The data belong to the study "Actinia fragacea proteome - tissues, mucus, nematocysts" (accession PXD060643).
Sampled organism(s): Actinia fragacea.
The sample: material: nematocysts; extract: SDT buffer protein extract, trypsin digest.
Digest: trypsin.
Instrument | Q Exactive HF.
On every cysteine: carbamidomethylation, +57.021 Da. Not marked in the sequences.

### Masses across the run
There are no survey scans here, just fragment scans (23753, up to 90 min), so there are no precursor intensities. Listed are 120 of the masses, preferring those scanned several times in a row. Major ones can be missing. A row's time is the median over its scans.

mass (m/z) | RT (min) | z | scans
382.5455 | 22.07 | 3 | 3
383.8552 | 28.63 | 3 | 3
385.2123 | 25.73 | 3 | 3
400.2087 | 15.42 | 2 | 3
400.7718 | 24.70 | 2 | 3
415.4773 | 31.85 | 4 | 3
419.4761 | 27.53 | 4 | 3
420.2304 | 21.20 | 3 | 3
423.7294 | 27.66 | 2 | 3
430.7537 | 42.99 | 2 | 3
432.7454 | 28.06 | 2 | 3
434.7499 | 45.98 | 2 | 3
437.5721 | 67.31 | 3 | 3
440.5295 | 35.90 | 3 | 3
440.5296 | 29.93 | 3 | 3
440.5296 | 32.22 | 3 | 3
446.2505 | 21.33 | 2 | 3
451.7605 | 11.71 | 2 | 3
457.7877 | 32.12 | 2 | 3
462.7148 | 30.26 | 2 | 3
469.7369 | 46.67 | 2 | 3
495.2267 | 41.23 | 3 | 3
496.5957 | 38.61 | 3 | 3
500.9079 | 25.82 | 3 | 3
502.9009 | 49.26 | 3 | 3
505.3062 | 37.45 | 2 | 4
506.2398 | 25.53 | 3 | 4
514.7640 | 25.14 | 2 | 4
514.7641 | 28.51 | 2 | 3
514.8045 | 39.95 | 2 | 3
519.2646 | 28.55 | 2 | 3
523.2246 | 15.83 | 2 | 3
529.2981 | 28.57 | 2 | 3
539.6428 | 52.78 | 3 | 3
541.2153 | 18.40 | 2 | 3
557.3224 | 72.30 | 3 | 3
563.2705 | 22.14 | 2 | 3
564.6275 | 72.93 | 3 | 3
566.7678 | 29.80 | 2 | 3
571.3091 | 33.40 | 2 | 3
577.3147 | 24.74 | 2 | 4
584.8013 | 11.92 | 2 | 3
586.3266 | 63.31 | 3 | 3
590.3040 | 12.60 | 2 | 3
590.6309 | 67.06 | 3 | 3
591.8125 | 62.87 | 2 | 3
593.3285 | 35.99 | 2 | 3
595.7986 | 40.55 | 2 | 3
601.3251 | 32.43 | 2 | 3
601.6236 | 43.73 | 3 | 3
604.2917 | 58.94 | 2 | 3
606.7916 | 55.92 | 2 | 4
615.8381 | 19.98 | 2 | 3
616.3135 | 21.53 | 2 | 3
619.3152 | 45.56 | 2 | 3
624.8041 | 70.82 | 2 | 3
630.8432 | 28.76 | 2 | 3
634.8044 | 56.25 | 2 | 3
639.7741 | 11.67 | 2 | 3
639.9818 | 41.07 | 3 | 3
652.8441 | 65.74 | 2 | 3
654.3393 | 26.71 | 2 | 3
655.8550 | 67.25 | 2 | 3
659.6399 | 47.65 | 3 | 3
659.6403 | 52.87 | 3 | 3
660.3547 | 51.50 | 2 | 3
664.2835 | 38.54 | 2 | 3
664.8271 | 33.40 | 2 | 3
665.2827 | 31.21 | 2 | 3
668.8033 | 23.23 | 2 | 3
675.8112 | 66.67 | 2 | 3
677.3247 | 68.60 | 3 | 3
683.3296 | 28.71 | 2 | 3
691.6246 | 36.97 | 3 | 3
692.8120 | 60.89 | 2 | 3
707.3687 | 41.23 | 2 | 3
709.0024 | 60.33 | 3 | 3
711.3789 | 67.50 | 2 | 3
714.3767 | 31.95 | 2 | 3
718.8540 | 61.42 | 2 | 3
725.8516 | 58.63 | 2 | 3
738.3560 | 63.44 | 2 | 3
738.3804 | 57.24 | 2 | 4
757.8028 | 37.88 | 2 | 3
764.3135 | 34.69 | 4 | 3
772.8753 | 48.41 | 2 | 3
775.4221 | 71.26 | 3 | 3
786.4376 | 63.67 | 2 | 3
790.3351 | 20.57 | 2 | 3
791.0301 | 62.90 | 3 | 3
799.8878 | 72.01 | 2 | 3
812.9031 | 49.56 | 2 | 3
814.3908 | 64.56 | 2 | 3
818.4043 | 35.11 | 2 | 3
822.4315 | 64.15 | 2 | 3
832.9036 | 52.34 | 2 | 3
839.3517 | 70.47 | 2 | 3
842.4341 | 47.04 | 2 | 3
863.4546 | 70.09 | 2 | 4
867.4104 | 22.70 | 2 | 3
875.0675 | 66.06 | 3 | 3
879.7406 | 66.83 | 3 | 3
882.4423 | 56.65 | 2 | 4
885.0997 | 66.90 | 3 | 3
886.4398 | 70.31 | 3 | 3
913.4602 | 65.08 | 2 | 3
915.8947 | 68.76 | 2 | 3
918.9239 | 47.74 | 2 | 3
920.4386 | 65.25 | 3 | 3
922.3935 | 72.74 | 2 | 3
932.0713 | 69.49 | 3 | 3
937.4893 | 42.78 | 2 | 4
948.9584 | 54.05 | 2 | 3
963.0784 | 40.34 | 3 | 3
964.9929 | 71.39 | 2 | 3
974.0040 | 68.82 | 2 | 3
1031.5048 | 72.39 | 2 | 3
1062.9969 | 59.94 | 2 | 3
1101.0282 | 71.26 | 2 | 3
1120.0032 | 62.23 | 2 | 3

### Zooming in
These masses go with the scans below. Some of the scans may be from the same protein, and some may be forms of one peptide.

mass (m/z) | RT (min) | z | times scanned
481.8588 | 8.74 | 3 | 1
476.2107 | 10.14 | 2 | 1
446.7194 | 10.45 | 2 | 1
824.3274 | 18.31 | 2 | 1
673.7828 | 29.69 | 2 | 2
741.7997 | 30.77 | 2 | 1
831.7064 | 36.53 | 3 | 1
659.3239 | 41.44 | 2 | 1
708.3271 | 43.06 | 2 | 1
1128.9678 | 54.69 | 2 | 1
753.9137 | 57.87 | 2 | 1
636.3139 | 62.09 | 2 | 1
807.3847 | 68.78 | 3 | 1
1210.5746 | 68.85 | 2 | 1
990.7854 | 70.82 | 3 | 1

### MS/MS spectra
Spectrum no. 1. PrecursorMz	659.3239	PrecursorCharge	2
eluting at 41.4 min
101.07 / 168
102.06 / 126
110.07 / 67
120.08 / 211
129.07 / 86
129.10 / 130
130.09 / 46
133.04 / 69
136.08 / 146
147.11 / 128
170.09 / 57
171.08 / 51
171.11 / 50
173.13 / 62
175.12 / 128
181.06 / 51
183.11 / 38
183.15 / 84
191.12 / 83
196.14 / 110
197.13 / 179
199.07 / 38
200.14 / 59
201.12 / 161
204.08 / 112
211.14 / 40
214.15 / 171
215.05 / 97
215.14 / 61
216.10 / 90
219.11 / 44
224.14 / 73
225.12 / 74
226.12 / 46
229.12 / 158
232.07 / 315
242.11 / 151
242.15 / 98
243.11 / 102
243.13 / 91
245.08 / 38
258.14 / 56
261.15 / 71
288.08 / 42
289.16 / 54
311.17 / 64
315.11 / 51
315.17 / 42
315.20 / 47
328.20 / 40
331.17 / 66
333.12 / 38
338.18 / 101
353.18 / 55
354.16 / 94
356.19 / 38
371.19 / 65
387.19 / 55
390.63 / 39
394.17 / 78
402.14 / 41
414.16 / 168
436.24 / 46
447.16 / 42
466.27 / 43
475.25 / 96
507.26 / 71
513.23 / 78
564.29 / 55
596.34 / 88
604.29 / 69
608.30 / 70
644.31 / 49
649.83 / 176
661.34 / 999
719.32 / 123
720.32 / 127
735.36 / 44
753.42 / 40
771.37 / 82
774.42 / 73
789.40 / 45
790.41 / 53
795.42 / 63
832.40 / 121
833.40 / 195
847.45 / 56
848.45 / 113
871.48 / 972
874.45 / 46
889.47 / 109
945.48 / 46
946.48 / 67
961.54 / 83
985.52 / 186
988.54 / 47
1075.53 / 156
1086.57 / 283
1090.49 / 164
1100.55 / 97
Fragment annotation:
175.12 → y1
289.16 → y3
564.29 → y5
661.34 → y6
331.17 → y6²⁺
774.42 → y7
871.48 → y8
436.24 → y8²⁺
985.52 → y9
1086.57 → y10
232.07 → b2
333.12 → b3
447.16 → b4
644.31 → y6-NH3
315.11 → b3-H2O
204.08 → a2
101.07 → immonium Q
120.08 → immonium F
133.04 → immonium C(cam)
Call: ACTNPLPQFGGR (confidence 0.99)
Protein: Uncharacterized protein LOC116293538 isoform X1 (LOC116293538, A0A6P8HKE0, Actinia tenebrosa)

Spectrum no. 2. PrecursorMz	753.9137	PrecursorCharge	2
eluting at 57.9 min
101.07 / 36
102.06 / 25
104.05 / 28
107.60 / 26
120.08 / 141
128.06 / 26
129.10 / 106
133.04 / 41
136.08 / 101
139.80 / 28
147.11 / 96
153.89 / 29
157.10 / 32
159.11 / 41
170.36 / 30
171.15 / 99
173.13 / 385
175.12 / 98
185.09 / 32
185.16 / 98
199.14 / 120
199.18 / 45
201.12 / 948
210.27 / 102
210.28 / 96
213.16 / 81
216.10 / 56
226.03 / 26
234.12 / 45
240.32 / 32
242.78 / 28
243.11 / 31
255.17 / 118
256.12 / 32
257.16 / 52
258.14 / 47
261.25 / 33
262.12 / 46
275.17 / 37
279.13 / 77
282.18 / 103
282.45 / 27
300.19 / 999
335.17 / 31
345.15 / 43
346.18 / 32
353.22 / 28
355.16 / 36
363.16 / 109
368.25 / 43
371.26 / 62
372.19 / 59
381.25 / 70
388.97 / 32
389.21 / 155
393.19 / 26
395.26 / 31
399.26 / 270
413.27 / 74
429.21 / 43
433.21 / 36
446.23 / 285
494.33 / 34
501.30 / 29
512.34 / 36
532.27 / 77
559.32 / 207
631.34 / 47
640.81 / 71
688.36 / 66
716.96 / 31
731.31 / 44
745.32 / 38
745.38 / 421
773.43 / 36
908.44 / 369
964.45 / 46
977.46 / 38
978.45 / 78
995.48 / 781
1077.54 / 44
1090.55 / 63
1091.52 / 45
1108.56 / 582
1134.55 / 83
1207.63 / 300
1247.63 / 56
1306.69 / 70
Fragment annotation:
147.11 → y1
275.17 → y2
389.21 → y3
446.23 → y4
559.32 → y5
688.36 → y6
745.38 → y7
908.44 → y8
995.48 → y9
1108.56 → y10
1207.63 → y11
1306.69 → y12
201.12 → b2
300.19 → b3
399.26 → b4
512.34 → b5
129.10 → y1-H2O
257.16 → y2-H2O
258.14 → y2-NH3
372.19 → y3-NH3
429.21 → y4-NH3
977.46 → y9-H2O
978.45 → y9-NH3
1090.55 → y10-H2O
1091.52 → y10-NH3
282.18 → b3-H2O
381.25 → b4-H2O
494.33 → b5-H2O
173.13 → a2
371.26 → a4
171.15 → int(VV-CO)
185.16 → int(LV-CO)
199.14 → int(VV)
213.16 → int(LV)
243.11 → int(NQ)
101.07 → immonium Q
102.06 → immonium E
136.08 → immonium Y
Call: SLVVLSYGELGNQK (confidence 0.99)
Protein: Uncharacterized protein LOC116293538 isoform X1 (LOC116293538, A0A6P8HKE0, Actinia tenebrosa)

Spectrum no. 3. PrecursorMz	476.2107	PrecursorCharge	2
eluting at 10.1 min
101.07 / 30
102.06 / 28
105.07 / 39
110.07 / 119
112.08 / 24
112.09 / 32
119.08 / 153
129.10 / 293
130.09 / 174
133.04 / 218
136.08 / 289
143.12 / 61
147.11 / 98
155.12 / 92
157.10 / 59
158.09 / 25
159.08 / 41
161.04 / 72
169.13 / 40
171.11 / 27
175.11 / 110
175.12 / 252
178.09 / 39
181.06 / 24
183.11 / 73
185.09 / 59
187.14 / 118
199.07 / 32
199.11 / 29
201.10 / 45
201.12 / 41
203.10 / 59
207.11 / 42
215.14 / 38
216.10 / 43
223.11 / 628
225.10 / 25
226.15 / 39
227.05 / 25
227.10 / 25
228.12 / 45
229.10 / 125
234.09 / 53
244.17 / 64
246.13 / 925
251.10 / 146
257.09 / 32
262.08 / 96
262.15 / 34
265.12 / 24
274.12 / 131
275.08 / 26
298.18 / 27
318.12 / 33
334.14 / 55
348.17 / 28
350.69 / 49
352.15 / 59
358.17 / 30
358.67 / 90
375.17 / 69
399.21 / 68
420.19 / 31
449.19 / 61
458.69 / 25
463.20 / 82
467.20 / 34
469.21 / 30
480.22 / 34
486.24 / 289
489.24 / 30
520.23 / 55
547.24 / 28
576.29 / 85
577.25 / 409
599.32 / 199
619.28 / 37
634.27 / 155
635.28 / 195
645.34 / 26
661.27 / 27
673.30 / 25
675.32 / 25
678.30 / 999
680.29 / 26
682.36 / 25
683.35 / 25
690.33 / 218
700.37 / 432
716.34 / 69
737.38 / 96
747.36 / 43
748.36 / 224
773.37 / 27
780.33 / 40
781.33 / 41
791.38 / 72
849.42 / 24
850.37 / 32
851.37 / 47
Fragment annotation:
175.12 → y1
449.19 → y3
520.23 → y4
577.25 → y5
678.30 → y6
791.38 → y7
274.12 → b2
375.17 → b3
158.09 → y1-NH3
318.12 → y2-NH3
661.27 → y6-NH3
773.37 → y7-H2O
133.04 → a1
246.13 → a2
467.20 → precursor-H2O²⁺
112.09 → immonium R-NH3
Call: CLTGANCR (confidence 0.99)
Protein: Uncharacterized protein LOC116293538 isoform X1 (LOC116293538, A0A6P8HKE0, Actinia tenebrosa)

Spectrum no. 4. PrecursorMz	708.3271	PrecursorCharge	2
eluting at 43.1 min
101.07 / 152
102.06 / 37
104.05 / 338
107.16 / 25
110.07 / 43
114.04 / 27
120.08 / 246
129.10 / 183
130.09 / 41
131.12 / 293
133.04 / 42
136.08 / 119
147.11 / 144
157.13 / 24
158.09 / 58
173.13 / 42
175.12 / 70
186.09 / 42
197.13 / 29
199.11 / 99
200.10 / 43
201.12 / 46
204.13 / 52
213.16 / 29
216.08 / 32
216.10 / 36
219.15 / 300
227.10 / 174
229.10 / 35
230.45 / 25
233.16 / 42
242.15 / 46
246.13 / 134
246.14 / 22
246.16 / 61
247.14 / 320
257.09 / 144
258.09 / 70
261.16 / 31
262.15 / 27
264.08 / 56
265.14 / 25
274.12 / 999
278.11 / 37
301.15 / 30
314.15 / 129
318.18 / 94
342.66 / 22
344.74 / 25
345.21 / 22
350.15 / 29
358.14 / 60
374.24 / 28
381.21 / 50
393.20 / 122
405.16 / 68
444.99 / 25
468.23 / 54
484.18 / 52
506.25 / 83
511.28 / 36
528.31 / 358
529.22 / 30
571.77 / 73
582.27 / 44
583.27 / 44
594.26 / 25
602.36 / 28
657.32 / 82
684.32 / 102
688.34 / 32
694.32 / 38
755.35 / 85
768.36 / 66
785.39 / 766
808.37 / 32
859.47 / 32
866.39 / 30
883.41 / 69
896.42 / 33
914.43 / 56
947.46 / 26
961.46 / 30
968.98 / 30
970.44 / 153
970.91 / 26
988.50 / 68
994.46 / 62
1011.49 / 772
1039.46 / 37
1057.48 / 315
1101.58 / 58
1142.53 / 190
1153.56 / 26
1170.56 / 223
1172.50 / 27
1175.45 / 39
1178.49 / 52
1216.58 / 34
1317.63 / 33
Fragment annotation:
147.11 → y1
204.13 → y2
318.18 → y3
528.31 → y5
688.34 → y6
785.39 → y7
393.20 → y7²⁺
914.43 → y8
1011.49 → y9
506.25 → y9²⁺
1142.53 → y10
571.77 → y10²⁺
274.12 → b2
405.16 → b3
129.10 → y1-H2O
130.09 → y1-NH3
301.15 → y3-NH3
511.28 → y5-NH3
768.36 → y7-NH3
896.42 → y8-H2O
994.46 → y9-NH3
246.13 → a2
199.11 → int(PE-CO)
227.10 → int(PE)
229.10 → int(MP)
258.09 → int(PC)
358.14 → int(MPE)
468.23 → int(PCPI)
484.18 → int(PEPC)
582.27 → int(PCPIN)
694.32 → int(PEPCPI)
102.06 → immonium E
104.05 → immonium M
133.04 → immonium C(cam)
Call: LCMPEPCPINGK (confidence 0.99)
Protein: Uncharacterized protein LOC116293538 isoform X1 (LOC116293538, A0A6P8HKE0, Actinia tenebrosa)

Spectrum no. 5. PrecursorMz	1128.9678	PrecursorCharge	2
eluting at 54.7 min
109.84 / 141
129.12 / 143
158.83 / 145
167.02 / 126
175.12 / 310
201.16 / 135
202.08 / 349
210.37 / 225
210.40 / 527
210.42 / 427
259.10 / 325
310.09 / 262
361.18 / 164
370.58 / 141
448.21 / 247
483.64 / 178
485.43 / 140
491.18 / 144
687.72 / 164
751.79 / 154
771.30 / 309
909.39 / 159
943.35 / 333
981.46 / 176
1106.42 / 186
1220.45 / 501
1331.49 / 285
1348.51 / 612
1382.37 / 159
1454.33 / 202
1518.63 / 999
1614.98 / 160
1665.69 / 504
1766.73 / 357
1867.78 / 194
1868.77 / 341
Fragment annotation:
175.12 → y1
361.18 → y3
448.21 → y4
771.30 → y6
943.35 → y8
1106.42 → y9
1220.45 → y10
1348.51 → y11
1518.63 → y13
1665.69 → y14
1766.73 → y15
1867.78 → y16
202.08 → b2
259.10 → b3
491.18 → b5
1331.49 → y11-NH3
1868.77 → y16 13C
Call: NSGMTTFGIQNYGDCYSGER (confidence 0.99)
Protein: Uncharacterized protein LOC116293538 isoform X1 (LOC116293538, A0A6P8HKE0, Actinia tenebrosa)

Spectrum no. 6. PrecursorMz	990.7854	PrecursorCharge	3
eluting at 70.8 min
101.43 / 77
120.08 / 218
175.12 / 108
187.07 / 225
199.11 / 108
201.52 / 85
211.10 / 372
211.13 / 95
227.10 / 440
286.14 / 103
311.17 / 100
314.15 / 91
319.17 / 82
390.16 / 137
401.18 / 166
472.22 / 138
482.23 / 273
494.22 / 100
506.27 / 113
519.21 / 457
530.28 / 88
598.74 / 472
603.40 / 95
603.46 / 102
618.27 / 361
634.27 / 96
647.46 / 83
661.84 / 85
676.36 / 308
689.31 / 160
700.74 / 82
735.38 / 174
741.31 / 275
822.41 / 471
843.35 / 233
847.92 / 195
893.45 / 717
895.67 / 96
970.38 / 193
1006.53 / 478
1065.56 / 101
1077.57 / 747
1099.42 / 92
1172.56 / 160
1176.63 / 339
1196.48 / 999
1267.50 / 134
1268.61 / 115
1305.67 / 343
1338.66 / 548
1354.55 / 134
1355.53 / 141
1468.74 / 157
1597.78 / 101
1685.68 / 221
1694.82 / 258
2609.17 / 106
Fragment annotation:
175.12 → y1
319.17 → y3
482.23 → y4
741.31 → y7
970.38 → y9
1099.42 → y10
1196.48 → y11
598.74 → y11²⁺
1267.50 → y12
634.27 → y12²⁺
1354.55 → y13
1685.68 → y16
843.35 → y16²⁺
1172.56 → b11
1268.61 → b12-NH3
120.08 → immonium F
Call: GYPNNPTEVSIIPSFSAPENDGSDYGSR (confidence 0.90)
Protein: Uncharacterized protein LOC116293538 isoform X1 (LOC116293538, A0A6P8HKE0, Actinia tenebrosa)

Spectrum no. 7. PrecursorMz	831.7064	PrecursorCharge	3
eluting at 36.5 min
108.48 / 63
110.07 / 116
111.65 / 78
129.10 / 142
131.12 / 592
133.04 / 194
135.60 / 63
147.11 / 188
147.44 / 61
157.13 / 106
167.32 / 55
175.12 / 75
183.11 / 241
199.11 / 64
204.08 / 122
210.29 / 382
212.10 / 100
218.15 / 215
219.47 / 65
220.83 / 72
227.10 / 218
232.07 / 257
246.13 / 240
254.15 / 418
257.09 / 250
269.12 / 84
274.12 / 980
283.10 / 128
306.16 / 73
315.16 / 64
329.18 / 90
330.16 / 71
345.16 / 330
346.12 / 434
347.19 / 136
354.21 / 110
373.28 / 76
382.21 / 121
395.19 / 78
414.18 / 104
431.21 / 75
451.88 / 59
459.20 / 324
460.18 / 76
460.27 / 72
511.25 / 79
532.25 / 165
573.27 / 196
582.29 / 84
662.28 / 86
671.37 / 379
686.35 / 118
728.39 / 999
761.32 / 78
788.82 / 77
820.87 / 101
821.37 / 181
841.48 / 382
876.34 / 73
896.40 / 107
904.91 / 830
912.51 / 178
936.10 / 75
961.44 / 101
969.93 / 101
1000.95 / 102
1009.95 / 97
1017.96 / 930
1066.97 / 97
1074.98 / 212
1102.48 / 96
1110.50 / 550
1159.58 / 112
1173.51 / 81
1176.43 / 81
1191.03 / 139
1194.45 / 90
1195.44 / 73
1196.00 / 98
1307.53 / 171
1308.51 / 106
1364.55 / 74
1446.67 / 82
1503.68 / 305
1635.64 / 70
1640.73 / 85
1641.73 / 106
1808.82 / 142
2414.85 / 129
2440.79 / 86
Fragment annotation:
147.11 → y1
218.15 → y2
347.19 → y3
460.27 → y4
671.37 → y6
728.39 → y7
841.48 → y8
912.51 → y9
1159.58 → y11
1503.68 → y15
1640.73 → y16
820.87 → y16²⁺
1808.82 → y18
904.91 → y18²⁺
1017.96 → y20²⁺
1074.98 → y21²⁺
1110.50 → y22²⁺
274.12 → b2
345.16 → b3
459.20 → b4
129.10 → y1-H2O
329.18 → y3-H2O
330.16 → y3-NH3
896.40 → y18-NH3²⁺
246.13 → a2
431.21 → a4
199.11 → int(PE-CO)
204.08 → int(CA-CO)
212.10 → int(NP)
227.10 → int(PE)
232.07 → int(CA)
269.12 → int(GPN)
306.16 → int(PAH)
346.12 → int(CAN)
382.21 → int(LGPN)
395.19 → int(PEPA)
532.25 → int(PEPAH)
110.07 → immonium H
133.04 → immonium C(cam)
821.37 → y16²⁺ 13C
1641.73 → y16 13C
Call: ICANPEPAHGGDDCSALGPNIEAK (confidence 0.99)
Protein: Uncharacterized protein LOC116293538 isoform X1 (LOC116293538, A0A6P8HKE0, Actinia tenebrosa)

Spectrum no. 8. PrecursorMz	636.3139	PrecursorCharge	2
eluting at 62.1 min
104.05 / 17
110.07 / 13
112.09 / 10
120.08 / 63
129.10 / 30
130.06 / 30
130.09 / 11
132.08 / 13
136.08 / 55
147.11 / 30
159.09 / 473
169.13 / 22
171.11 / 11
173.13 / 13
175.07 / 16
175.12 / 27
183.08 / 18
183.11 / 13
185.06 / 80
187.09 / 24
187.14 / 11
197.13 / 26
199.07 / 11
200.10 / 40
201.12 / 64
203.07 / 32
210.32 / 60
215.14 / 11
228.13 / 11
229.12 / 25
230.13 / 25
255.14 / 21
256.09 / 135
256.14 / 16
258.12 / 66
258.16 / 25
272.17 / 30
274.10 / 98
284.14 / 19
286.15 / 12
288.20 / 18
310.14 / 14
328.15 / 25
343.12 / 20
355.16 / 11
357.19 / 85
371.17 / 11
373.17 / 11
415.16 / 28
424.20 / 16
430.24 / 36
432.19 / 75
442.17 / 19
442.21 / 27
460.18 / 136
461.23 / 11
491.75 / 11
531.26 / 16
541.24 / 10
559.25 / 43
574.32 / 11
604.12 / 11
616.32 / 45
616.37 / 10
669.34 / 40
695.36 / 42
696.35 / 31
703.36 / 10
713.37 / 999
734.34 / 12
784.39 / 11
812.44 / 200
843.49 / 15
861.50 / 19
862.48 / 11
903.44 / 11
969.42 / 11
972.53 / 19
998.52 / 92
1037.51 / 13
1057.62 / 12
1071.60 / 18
Fragment annotation:
175.12 → y1
272.17 → y2
430.24 → y4
616.32 → y5
713.37 → y6
357.19 → y6²⁺
812.44 → y7
998.52 → y8
203.07 → b2
274.10 → b3
460.18 → b4
559.25 → b5
255.14 → y2-NH3
695.36 → y6-H2O
696.35 → y6-NH3
185.06 → b2-H2O
256.09 → b3-H2O
442.17 → b4-H2O
541.24 → b5-H2O
175.07 → a2
432.19 → a4
531.26 → a5
169.13 → int(VP-CO)
197.13 → int(VP)
230.13 → int(AW-CO)
256.14 → int(PW-CO)
258.12 → int(AW)
258.16 → int(WV-CO)
284.14 → int(PW)
286.15 → int(WV)
442.21 → int(PWGT)
112.09 → immonium R-NH3
159.09 → immonium W
Call: DSAWVPWGTPR (confidence 0.99)
Protein: Uncharacterized protein LOC116293538 isoform X1 (LOC116293538, A0A6P8HKE0, Actinia tenebrosa)

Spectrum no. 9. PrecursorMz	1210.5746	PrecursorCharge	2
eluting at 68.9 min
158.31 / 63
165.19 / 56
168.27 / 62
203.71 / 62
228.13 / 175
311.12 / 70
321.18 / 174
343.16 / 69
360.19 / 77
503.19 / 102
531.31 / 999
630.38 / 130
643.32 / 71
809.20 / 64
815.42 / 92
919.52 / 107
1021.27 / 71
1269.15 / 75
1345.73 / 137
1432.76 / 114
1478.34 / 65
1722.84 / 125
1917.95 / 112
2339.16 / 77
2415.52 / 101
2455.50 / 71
Fragment annotation:
321.18 → y3
531.31 → y5
630.38 → y6
919.52 → y9
1345.73 → y13
1432.76 → y14
1917.95 → y18
228.13 → b2
343.16 → b3
503.19 → b4
Call: VQDCPVCESPTDLAFAVPISSK (confidence 0.90)
Protein: Uncharacterized protein LOC116293538 isoform X1 (LOC116293538, A0A6P8HKE0, Actinia tenebrosa)

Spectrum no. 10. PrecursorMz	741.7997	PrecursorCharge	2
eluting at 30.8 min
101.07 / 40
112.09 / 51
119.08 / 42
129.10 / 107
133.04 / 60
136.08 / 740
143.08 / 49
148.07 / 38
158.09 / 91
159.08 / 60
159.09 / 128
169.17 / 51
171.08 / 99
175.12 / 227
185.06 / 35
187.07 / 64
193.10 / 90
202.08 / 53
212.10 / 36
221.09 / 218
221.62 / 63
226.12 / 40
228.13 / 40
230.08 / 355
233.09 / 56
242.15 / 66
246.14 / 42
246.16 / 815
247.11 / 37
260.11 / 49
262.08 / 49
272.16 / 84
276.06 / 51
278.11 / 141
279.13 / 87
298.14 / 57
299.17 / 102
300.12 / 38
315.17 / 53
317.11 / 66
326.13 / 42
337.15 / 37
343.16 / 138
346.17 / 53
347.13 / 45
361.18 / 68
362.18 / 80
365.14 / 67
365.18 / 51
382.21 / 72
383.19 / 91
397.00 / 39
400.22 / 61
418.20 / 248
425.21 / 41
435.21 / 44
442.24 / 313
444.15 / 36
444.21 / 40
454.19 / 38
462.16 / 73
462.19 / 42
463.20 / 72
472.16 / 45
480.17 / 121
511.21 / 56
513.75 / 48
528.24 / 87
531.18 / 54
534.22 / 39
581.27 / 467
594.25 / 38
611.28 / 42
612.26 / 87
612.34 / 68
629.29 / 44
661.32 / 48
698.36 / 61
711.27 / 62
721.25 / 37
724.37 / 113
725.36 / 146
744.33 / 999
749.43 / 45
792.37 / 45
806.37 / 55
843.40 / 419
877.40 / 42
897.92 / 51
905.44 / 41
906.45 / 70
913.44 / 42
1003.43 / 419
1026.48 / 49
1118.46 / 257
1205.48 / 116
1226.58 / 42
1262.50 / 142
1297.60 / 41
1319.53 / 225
Fragment annotation:
175.12 → y1
246.16 → y2
361.18 → y3
418.20 → y4
581.27 → y5
744.33 → y6
843.40 → y7
1003.43 → y8
1118.46 → y9
1205.48 → y10
1262.50 → y11
1319.53 → y12
221.09 → b2
278.11 → b3
365.14 → b4
480.17 → b5
158.09 → y1-NH3
260.11 → b3-H2O
347.13 → b4-H2O
462.16 → b5-H2O
193.10 → a2
337.15 → a4
159.08 → int(DA-CO)
187.07 → int(DA)
202.08 → int(GGS)
276.06 → int(DC)
317.11 → int(GGSD)
112.09 → immonium R-NH3
133.04 → immonium C(cam)
136.08 → immonium Y
Call: YGGSDCVYYGDAR (confidence 0.99)
Protein: Uncharacterized protein LOC116293538 isoform X1 (LOC116293538, A0A6P8HKE0, Actinia tenebrosa)

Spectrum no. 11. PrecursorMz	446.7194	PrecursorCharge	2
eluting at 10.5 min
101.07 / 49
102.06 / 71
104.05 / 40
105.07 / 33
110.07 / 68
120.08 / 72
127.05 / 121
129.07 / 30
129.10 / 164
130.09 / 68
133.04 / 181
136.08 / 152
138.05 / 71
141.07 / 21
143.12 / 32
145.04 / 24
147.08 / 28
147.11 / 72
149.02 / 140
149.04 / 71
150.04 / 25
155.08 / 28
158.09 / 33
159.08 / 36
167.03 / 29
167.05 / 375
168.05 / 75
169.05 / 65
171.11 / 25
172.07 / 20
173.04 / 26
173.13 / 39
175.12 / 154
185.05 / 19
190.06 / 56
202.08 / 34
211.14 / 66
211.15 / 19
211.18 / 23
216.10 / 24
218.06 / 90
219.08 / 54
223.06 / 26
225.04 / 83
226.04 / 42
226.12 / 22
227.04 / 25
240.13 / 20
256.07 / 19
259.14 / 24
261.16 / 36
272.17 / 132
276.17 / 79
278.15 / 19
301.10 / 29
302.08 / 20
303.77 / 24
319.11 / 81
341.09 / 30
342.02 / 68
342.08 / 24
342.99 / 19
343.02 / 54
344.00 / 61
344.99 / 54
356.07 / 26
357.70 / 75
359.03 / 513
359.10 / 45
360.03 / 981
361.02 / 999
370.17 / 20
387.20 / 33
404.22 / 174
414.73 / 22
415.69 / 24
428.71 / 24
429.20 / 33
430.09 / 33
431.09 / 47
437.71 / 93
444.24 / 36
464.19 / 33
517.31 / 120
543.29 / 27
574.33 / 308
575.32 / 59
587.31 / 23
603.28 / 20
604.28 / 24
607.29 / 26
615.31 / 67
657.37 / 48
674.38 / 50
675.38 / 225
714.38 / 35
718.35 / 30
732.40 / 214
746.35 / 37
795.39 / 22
Fragment annotation:
175.12 → y1
276.17 → y2
404.22 → y3
517.31 → y4
574.33 → y5
675.38 → y6
732.40 → y7
218.06 → b2
319.11 → b3
158.09 → y1-NH3
259.14 → y2-NH3
387.20 → y3-NH3
657.37 → y6-H2O
714.38 → y7-H2O
357.70 → y7-H2O²⁺
301.10 → b3-H2O
133.04 → a1
190.06 → a2
437.71 → precursor-H2O²⁺
216.10 → int(GTG)
101.07 → immonium Q
Call: CGTGLQTR (confidence 0.99)
Protein: Uncharacterized protein LOC116293538 isoform X1 (LOC116293538, A0A6P8HKE0, Actinia tenebrosa)

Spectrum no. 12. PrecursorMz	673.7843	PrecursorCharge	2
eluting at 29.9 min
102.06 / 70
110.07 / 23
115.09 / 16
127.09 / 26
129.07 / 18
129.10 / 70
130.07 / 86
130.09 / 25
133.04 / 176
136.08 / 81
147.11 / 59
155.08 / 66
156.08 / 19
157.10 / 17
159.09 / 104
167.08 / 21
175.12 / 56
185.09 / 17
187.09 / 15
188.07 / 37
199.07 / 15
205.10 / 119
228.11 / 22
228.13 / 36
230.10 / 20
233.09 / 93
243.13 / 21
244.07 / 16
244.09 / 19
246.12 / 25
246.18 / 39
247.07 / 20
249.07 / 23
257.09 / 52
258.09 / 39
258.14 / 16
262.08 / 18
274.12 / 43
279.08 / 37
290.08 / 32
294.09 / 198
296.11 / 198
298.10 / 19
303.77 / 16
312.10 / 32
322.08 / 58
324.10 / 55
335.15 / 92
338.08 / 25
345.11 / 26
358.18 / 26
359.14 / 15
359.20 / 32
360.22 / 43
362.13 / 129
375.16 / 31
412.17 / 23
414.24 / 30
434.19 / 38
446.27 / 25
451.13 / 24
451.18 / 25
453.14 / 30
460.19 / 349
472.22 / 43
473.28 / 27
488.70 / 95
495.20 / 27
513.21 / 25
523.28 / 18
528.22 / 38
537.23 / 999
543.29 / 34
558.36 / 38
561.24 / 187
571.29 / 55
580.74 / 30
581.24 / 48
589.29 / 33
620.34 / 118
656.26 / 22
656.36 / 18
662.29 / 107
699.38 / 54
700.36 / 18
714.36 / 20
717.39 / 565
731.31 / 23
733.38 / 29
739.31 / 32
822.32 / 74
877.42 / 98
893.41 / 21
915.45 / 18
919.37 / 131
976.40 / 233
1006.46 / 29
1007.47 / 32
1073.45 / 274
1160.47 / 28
Fragment annotation:
175.12 → y1
335.15 → y2
561.24 → y4
662.29 → y5
822.32 → y6
919.37 → y7
460.19 → y7²⁺
976.40 → y8
488.70 → y8²⁺
1073.45 → y9
537.23 → y9²⁺
1160.47 → y10
580.74 → y10²⁺
274.12 → b2
451.18 → y7-H2O²⁺
528.22 → y9-H2O²⁺
246.12 → a2
127.09 → int(PG-CO)
155.08 → int(PG)
157.10 → int(SP-CO)
167.08 → int(SP-H2O)
185.09 → int(SP)
230.10 → int(PC-CO)
244.07 → int(CT-H2O)
258.09 → int(PC)
262.08 → int(CT)
290.08 → int(EC)
359.14 → int(PCT)
412.17 → int(PGPC)
513.21 → int(PGPCT)
102.06 → immonium E
133.04 → immonium C(cam)
159.09 → immonium W
Call: WSPGPCTPECR (confidence 0.99)
Protein: Uncharacterized protein LOC116293538 isoform X1 (LOC116293538, A0A6P8HKE0, Actinia tenebrosa)

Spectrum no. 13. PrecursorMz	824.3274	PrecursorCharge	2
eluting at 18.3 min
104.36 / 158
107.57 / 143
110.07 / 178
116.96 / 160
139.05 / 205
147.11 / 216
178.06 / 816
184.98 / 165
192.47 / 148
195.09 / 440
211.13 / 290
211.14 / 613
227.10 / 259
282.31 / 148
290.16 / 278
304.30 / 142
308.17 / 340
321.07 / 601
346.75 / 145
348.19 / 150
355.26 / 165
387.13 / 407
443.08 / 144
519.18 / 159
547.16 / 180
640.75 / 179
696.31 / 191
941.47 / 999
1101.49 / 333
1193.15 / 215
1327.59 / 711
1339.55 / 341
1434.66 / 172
Fragment annotation:
147.11 → y1
348.19 → y3
941.47 → y9
1101.49 → y10
1327.59 → y12
321.07 → b2
547.16 → b4
387.13 → int(CPE)
Call: CCPECPPNEGVNSK (confidence 0.90)
Protein: Uncharacterized protein LOC116293538 isoform X1 (LOC116293538, A0A6P8HKE0, Actinia tenebrosa)

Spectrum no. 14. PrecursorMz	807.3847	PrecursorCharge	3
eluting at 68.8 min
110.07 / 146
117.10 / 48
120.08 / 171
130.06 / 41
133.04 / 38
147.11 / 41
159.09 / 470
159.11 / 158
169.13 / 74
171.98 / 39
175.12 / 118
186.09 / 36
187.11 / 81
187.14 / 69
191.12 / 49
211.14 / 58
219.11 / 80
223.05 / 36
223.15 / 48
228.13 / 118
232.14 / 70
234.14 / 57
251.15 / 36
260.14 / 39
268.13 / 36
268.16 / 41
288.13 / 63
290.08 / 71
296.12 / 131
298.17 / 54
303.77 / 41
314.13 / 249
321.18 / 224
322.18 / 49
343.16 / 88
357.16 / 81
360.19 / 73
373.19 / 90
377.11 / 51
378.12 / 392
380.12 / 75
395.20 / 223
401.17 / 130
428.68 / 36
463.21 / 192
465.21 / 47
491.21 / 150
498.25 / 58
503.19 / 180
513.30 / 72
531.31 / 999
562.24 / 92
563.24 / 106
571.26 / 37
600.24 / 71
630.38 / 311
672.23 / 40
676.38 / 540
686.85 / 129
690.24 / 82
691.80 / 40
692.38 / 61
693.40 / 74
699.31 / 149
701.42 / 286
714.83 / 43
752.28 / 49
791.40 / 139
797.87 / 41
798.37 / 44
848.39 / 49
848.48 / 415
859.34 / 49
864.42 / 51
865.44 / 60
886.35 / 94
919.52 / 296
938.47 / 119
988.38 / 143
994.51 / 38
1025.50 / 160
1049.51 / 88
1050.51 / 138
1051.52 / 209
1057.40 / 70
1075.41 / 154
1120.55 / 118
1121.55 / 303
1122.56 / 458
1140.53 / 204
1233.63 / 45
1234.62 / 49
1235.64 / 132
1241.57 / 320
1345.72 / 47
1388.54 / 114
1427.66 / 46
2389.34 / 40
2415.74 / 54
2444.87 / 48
The same neutral mass as scan 9, in a different charge state and at about the same time. The peaks in common include that scan's b2, b3, b4, y3, y5, y6 and y9.
Fragment annotation:
147.11 → y1
234.14 → y2
321.18 → y3
531.31 → y5
630.38 → y6
701.42 → y7
848.48 → y8
919.52 → y9
228.13 → b2
343.16 → b3
503.19 → b4
600.24 → b5
699.31 → b6
859.34 → b7
988.38 → b8
1075.41 → b9
1388.54 → b12
513.30 → y5-H2O
1057.40 → b9-H2O
268.16 → int(AVP)
296.12 → int(ESP-H2O)
298.17 → int(PIS)
314.13 → int(ESP)
357.16 → int(CPV)
377.11 → int(CES)
401.17 → int(SPTD)
498.25 → int(PTDLA)
120.08 → immonium F
133.04 → immonium C(cam)
Call: VQDCPVCESPTDLAFAVPISSK (confidence 0.99)
Protein: Uncharacterized protein LOC116293538 isoform X1 (LOC116293538, A0A6P8HKE0, Actinia tenebrosa)

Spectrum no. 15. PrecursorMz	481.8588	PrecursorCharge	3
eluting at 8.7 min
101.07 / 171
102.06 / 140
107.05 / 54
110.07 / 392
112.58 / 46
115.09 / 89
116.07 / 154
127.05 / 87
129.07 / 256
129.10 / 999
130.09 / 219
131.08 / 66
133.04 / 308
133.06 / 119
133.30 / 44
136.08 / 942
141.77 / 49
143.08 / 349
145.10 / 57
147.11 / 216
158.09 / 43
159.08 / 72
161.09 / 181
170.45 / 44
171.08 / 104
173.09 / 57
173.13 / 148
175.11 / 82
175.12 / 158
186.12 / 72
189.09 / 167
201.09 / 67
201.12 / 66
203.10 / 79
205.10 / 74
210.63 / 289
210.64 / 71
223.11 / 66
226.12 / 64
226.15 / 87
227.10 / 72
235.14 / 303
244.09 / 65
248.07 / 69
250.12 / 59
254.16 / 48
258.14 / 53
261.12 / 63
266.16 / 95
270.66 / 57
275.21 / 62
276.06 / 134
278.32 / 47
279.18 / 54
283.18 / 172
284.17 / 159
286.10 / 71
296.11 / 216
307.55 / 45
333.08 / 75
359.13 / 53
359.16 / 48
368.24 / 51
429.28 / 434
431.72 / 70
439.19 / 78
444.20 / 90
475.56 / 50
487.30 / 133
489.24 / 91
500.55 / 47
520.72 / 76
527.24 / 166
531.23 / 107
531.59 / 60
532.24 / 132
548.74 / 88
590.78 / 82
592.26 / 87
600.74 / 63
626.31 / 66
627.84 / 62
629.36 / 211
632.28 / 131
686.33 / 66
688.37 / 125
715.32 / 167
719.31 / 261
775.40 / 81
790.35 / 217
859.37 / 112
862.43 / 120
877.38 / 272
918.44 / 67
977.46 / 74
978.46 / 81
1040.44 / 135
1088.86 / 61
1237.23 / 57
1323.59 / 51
Fragment annotation:
147.11 → y1
284.17 → y2
444.20 → y3
531.23 → y4
632.28 → y5
719.31 → y6
790.35 → y7
877.38 → y8
439.19 → y8²⁺
1040.44 → y9
520.72 → y9²⁺
600.74 → y10²⁺
129.07 → b2
244.09 → b3
129.10 → y1-H2O
130.09 → y1-NH3
266.16 → y2-H2O
859.37 → y8-H2O
101.07 → a2
333.08 → int(GDC)
110.07 → immonium H
133.04 → immonium C(cam)
136.08 → immonium Y
Call: AGDCYSASTSCHK (confidence 0.99)
Protein: Uncharacterized protein LOC116293538 isoform X1 (LOC116293538, A0A6P8HKE0, Actinia tenebrosa)

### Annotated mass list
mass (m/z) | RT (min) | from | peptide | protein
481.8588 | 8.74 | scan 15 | AGDCYSASTSCHK | Uncharacterized protein LOC116293538 isoform X1 (A0A6P8HKE0)
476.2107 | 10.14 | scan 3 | CLTGANCR | Uncharacterized protein LOC116293538 isoform X1 (A0A6P8HKE0)
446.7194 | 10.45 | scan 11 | CGTGLQTR | Uncharacterized protein LOC116293538 isoform X1 (A0A6P8HKE0)
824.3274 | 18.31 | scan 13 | CCPECPPNEGVNSK | Uncharacterized protein LOC116293538 isoform X1 (A0A6P8HKE0)
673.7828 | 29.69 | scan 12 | WSPGPCTPECR | Uncharacterized protein LOC116293538 isoform X1 (A0A6P8HKE0)
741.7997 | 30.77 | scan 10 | YGGSDCVYYGDAR | Uncharacterized protein LOC116293538 isoform X1 (A0A6P8HKE0)
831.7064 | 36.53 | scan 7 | ICANPEPAHGGDDCSALGPNIEAK | Uncharacterized protein LOC116293538 isoform X1 (A0A6P8HKE0)
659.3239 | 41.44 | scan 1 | ACTNPLPQFGGR | Uncharacterized protein LOC116293538 isoform X1 (A0A6P8HKE0)
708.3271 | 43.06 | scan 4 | LCMPEPCPINGK | Uncharacterized protein LOC116293538 isoform X1 (A0A6P8HKE0)
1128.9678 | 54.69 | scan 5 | NSGMTTFGIQNYGDCYSGER | Uncharacterized protein LOC116293538 isoform X1 (A0A6P8HKE0)
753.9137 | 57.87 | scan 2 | SLVVLSYGELGNQK | Uncharacterized protein LOC116293538 isoform X1 (A0A6P8HKE0)
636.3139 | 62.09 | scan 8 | DSAWVPWGTPR | Uncharacterized protein LOC116293538 isoform X1 (A0A6P8HKE0)
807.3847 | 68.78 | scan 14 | VQDCPVCESPTDLAFAVPISSK | Uncharacterized protein LOC116293538 isoform X1 (A0A6P8HKE0)
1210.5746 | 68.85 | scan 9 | VQDCPVCESPTDLAFAVPISSK | Uncharacterized protein LOC116293538 isoform X1 (A0A6P8HKE0)
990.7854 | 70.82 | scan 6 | GYPNNPTEVSIIPSFSAPENDGSDYGSR | Uncharacterized protein LOC116293538 isoform X1 (A0A6P8HKE0)

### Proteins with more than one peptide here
- Scans 1, 2, 3, 4, 5, 6, 7, 8, 9, 10, 11, 12, 13, 14 and 15: 14 peptides of Uncharacterized protein LOC116293538 isoform X1 (LOC116293538, A0A6P8HKE0, Actinia tenebrosa). These scans cover residues 739-749, 777-790, 1327-1350, 1644-1655, 1966-1973, 2413-2425, 2578-2589, 2721-2740, 3244-3251, 3262-3283, 3380-3393, 4153-4180, 4415-4427 and 4444-4454 of its 4574 residues.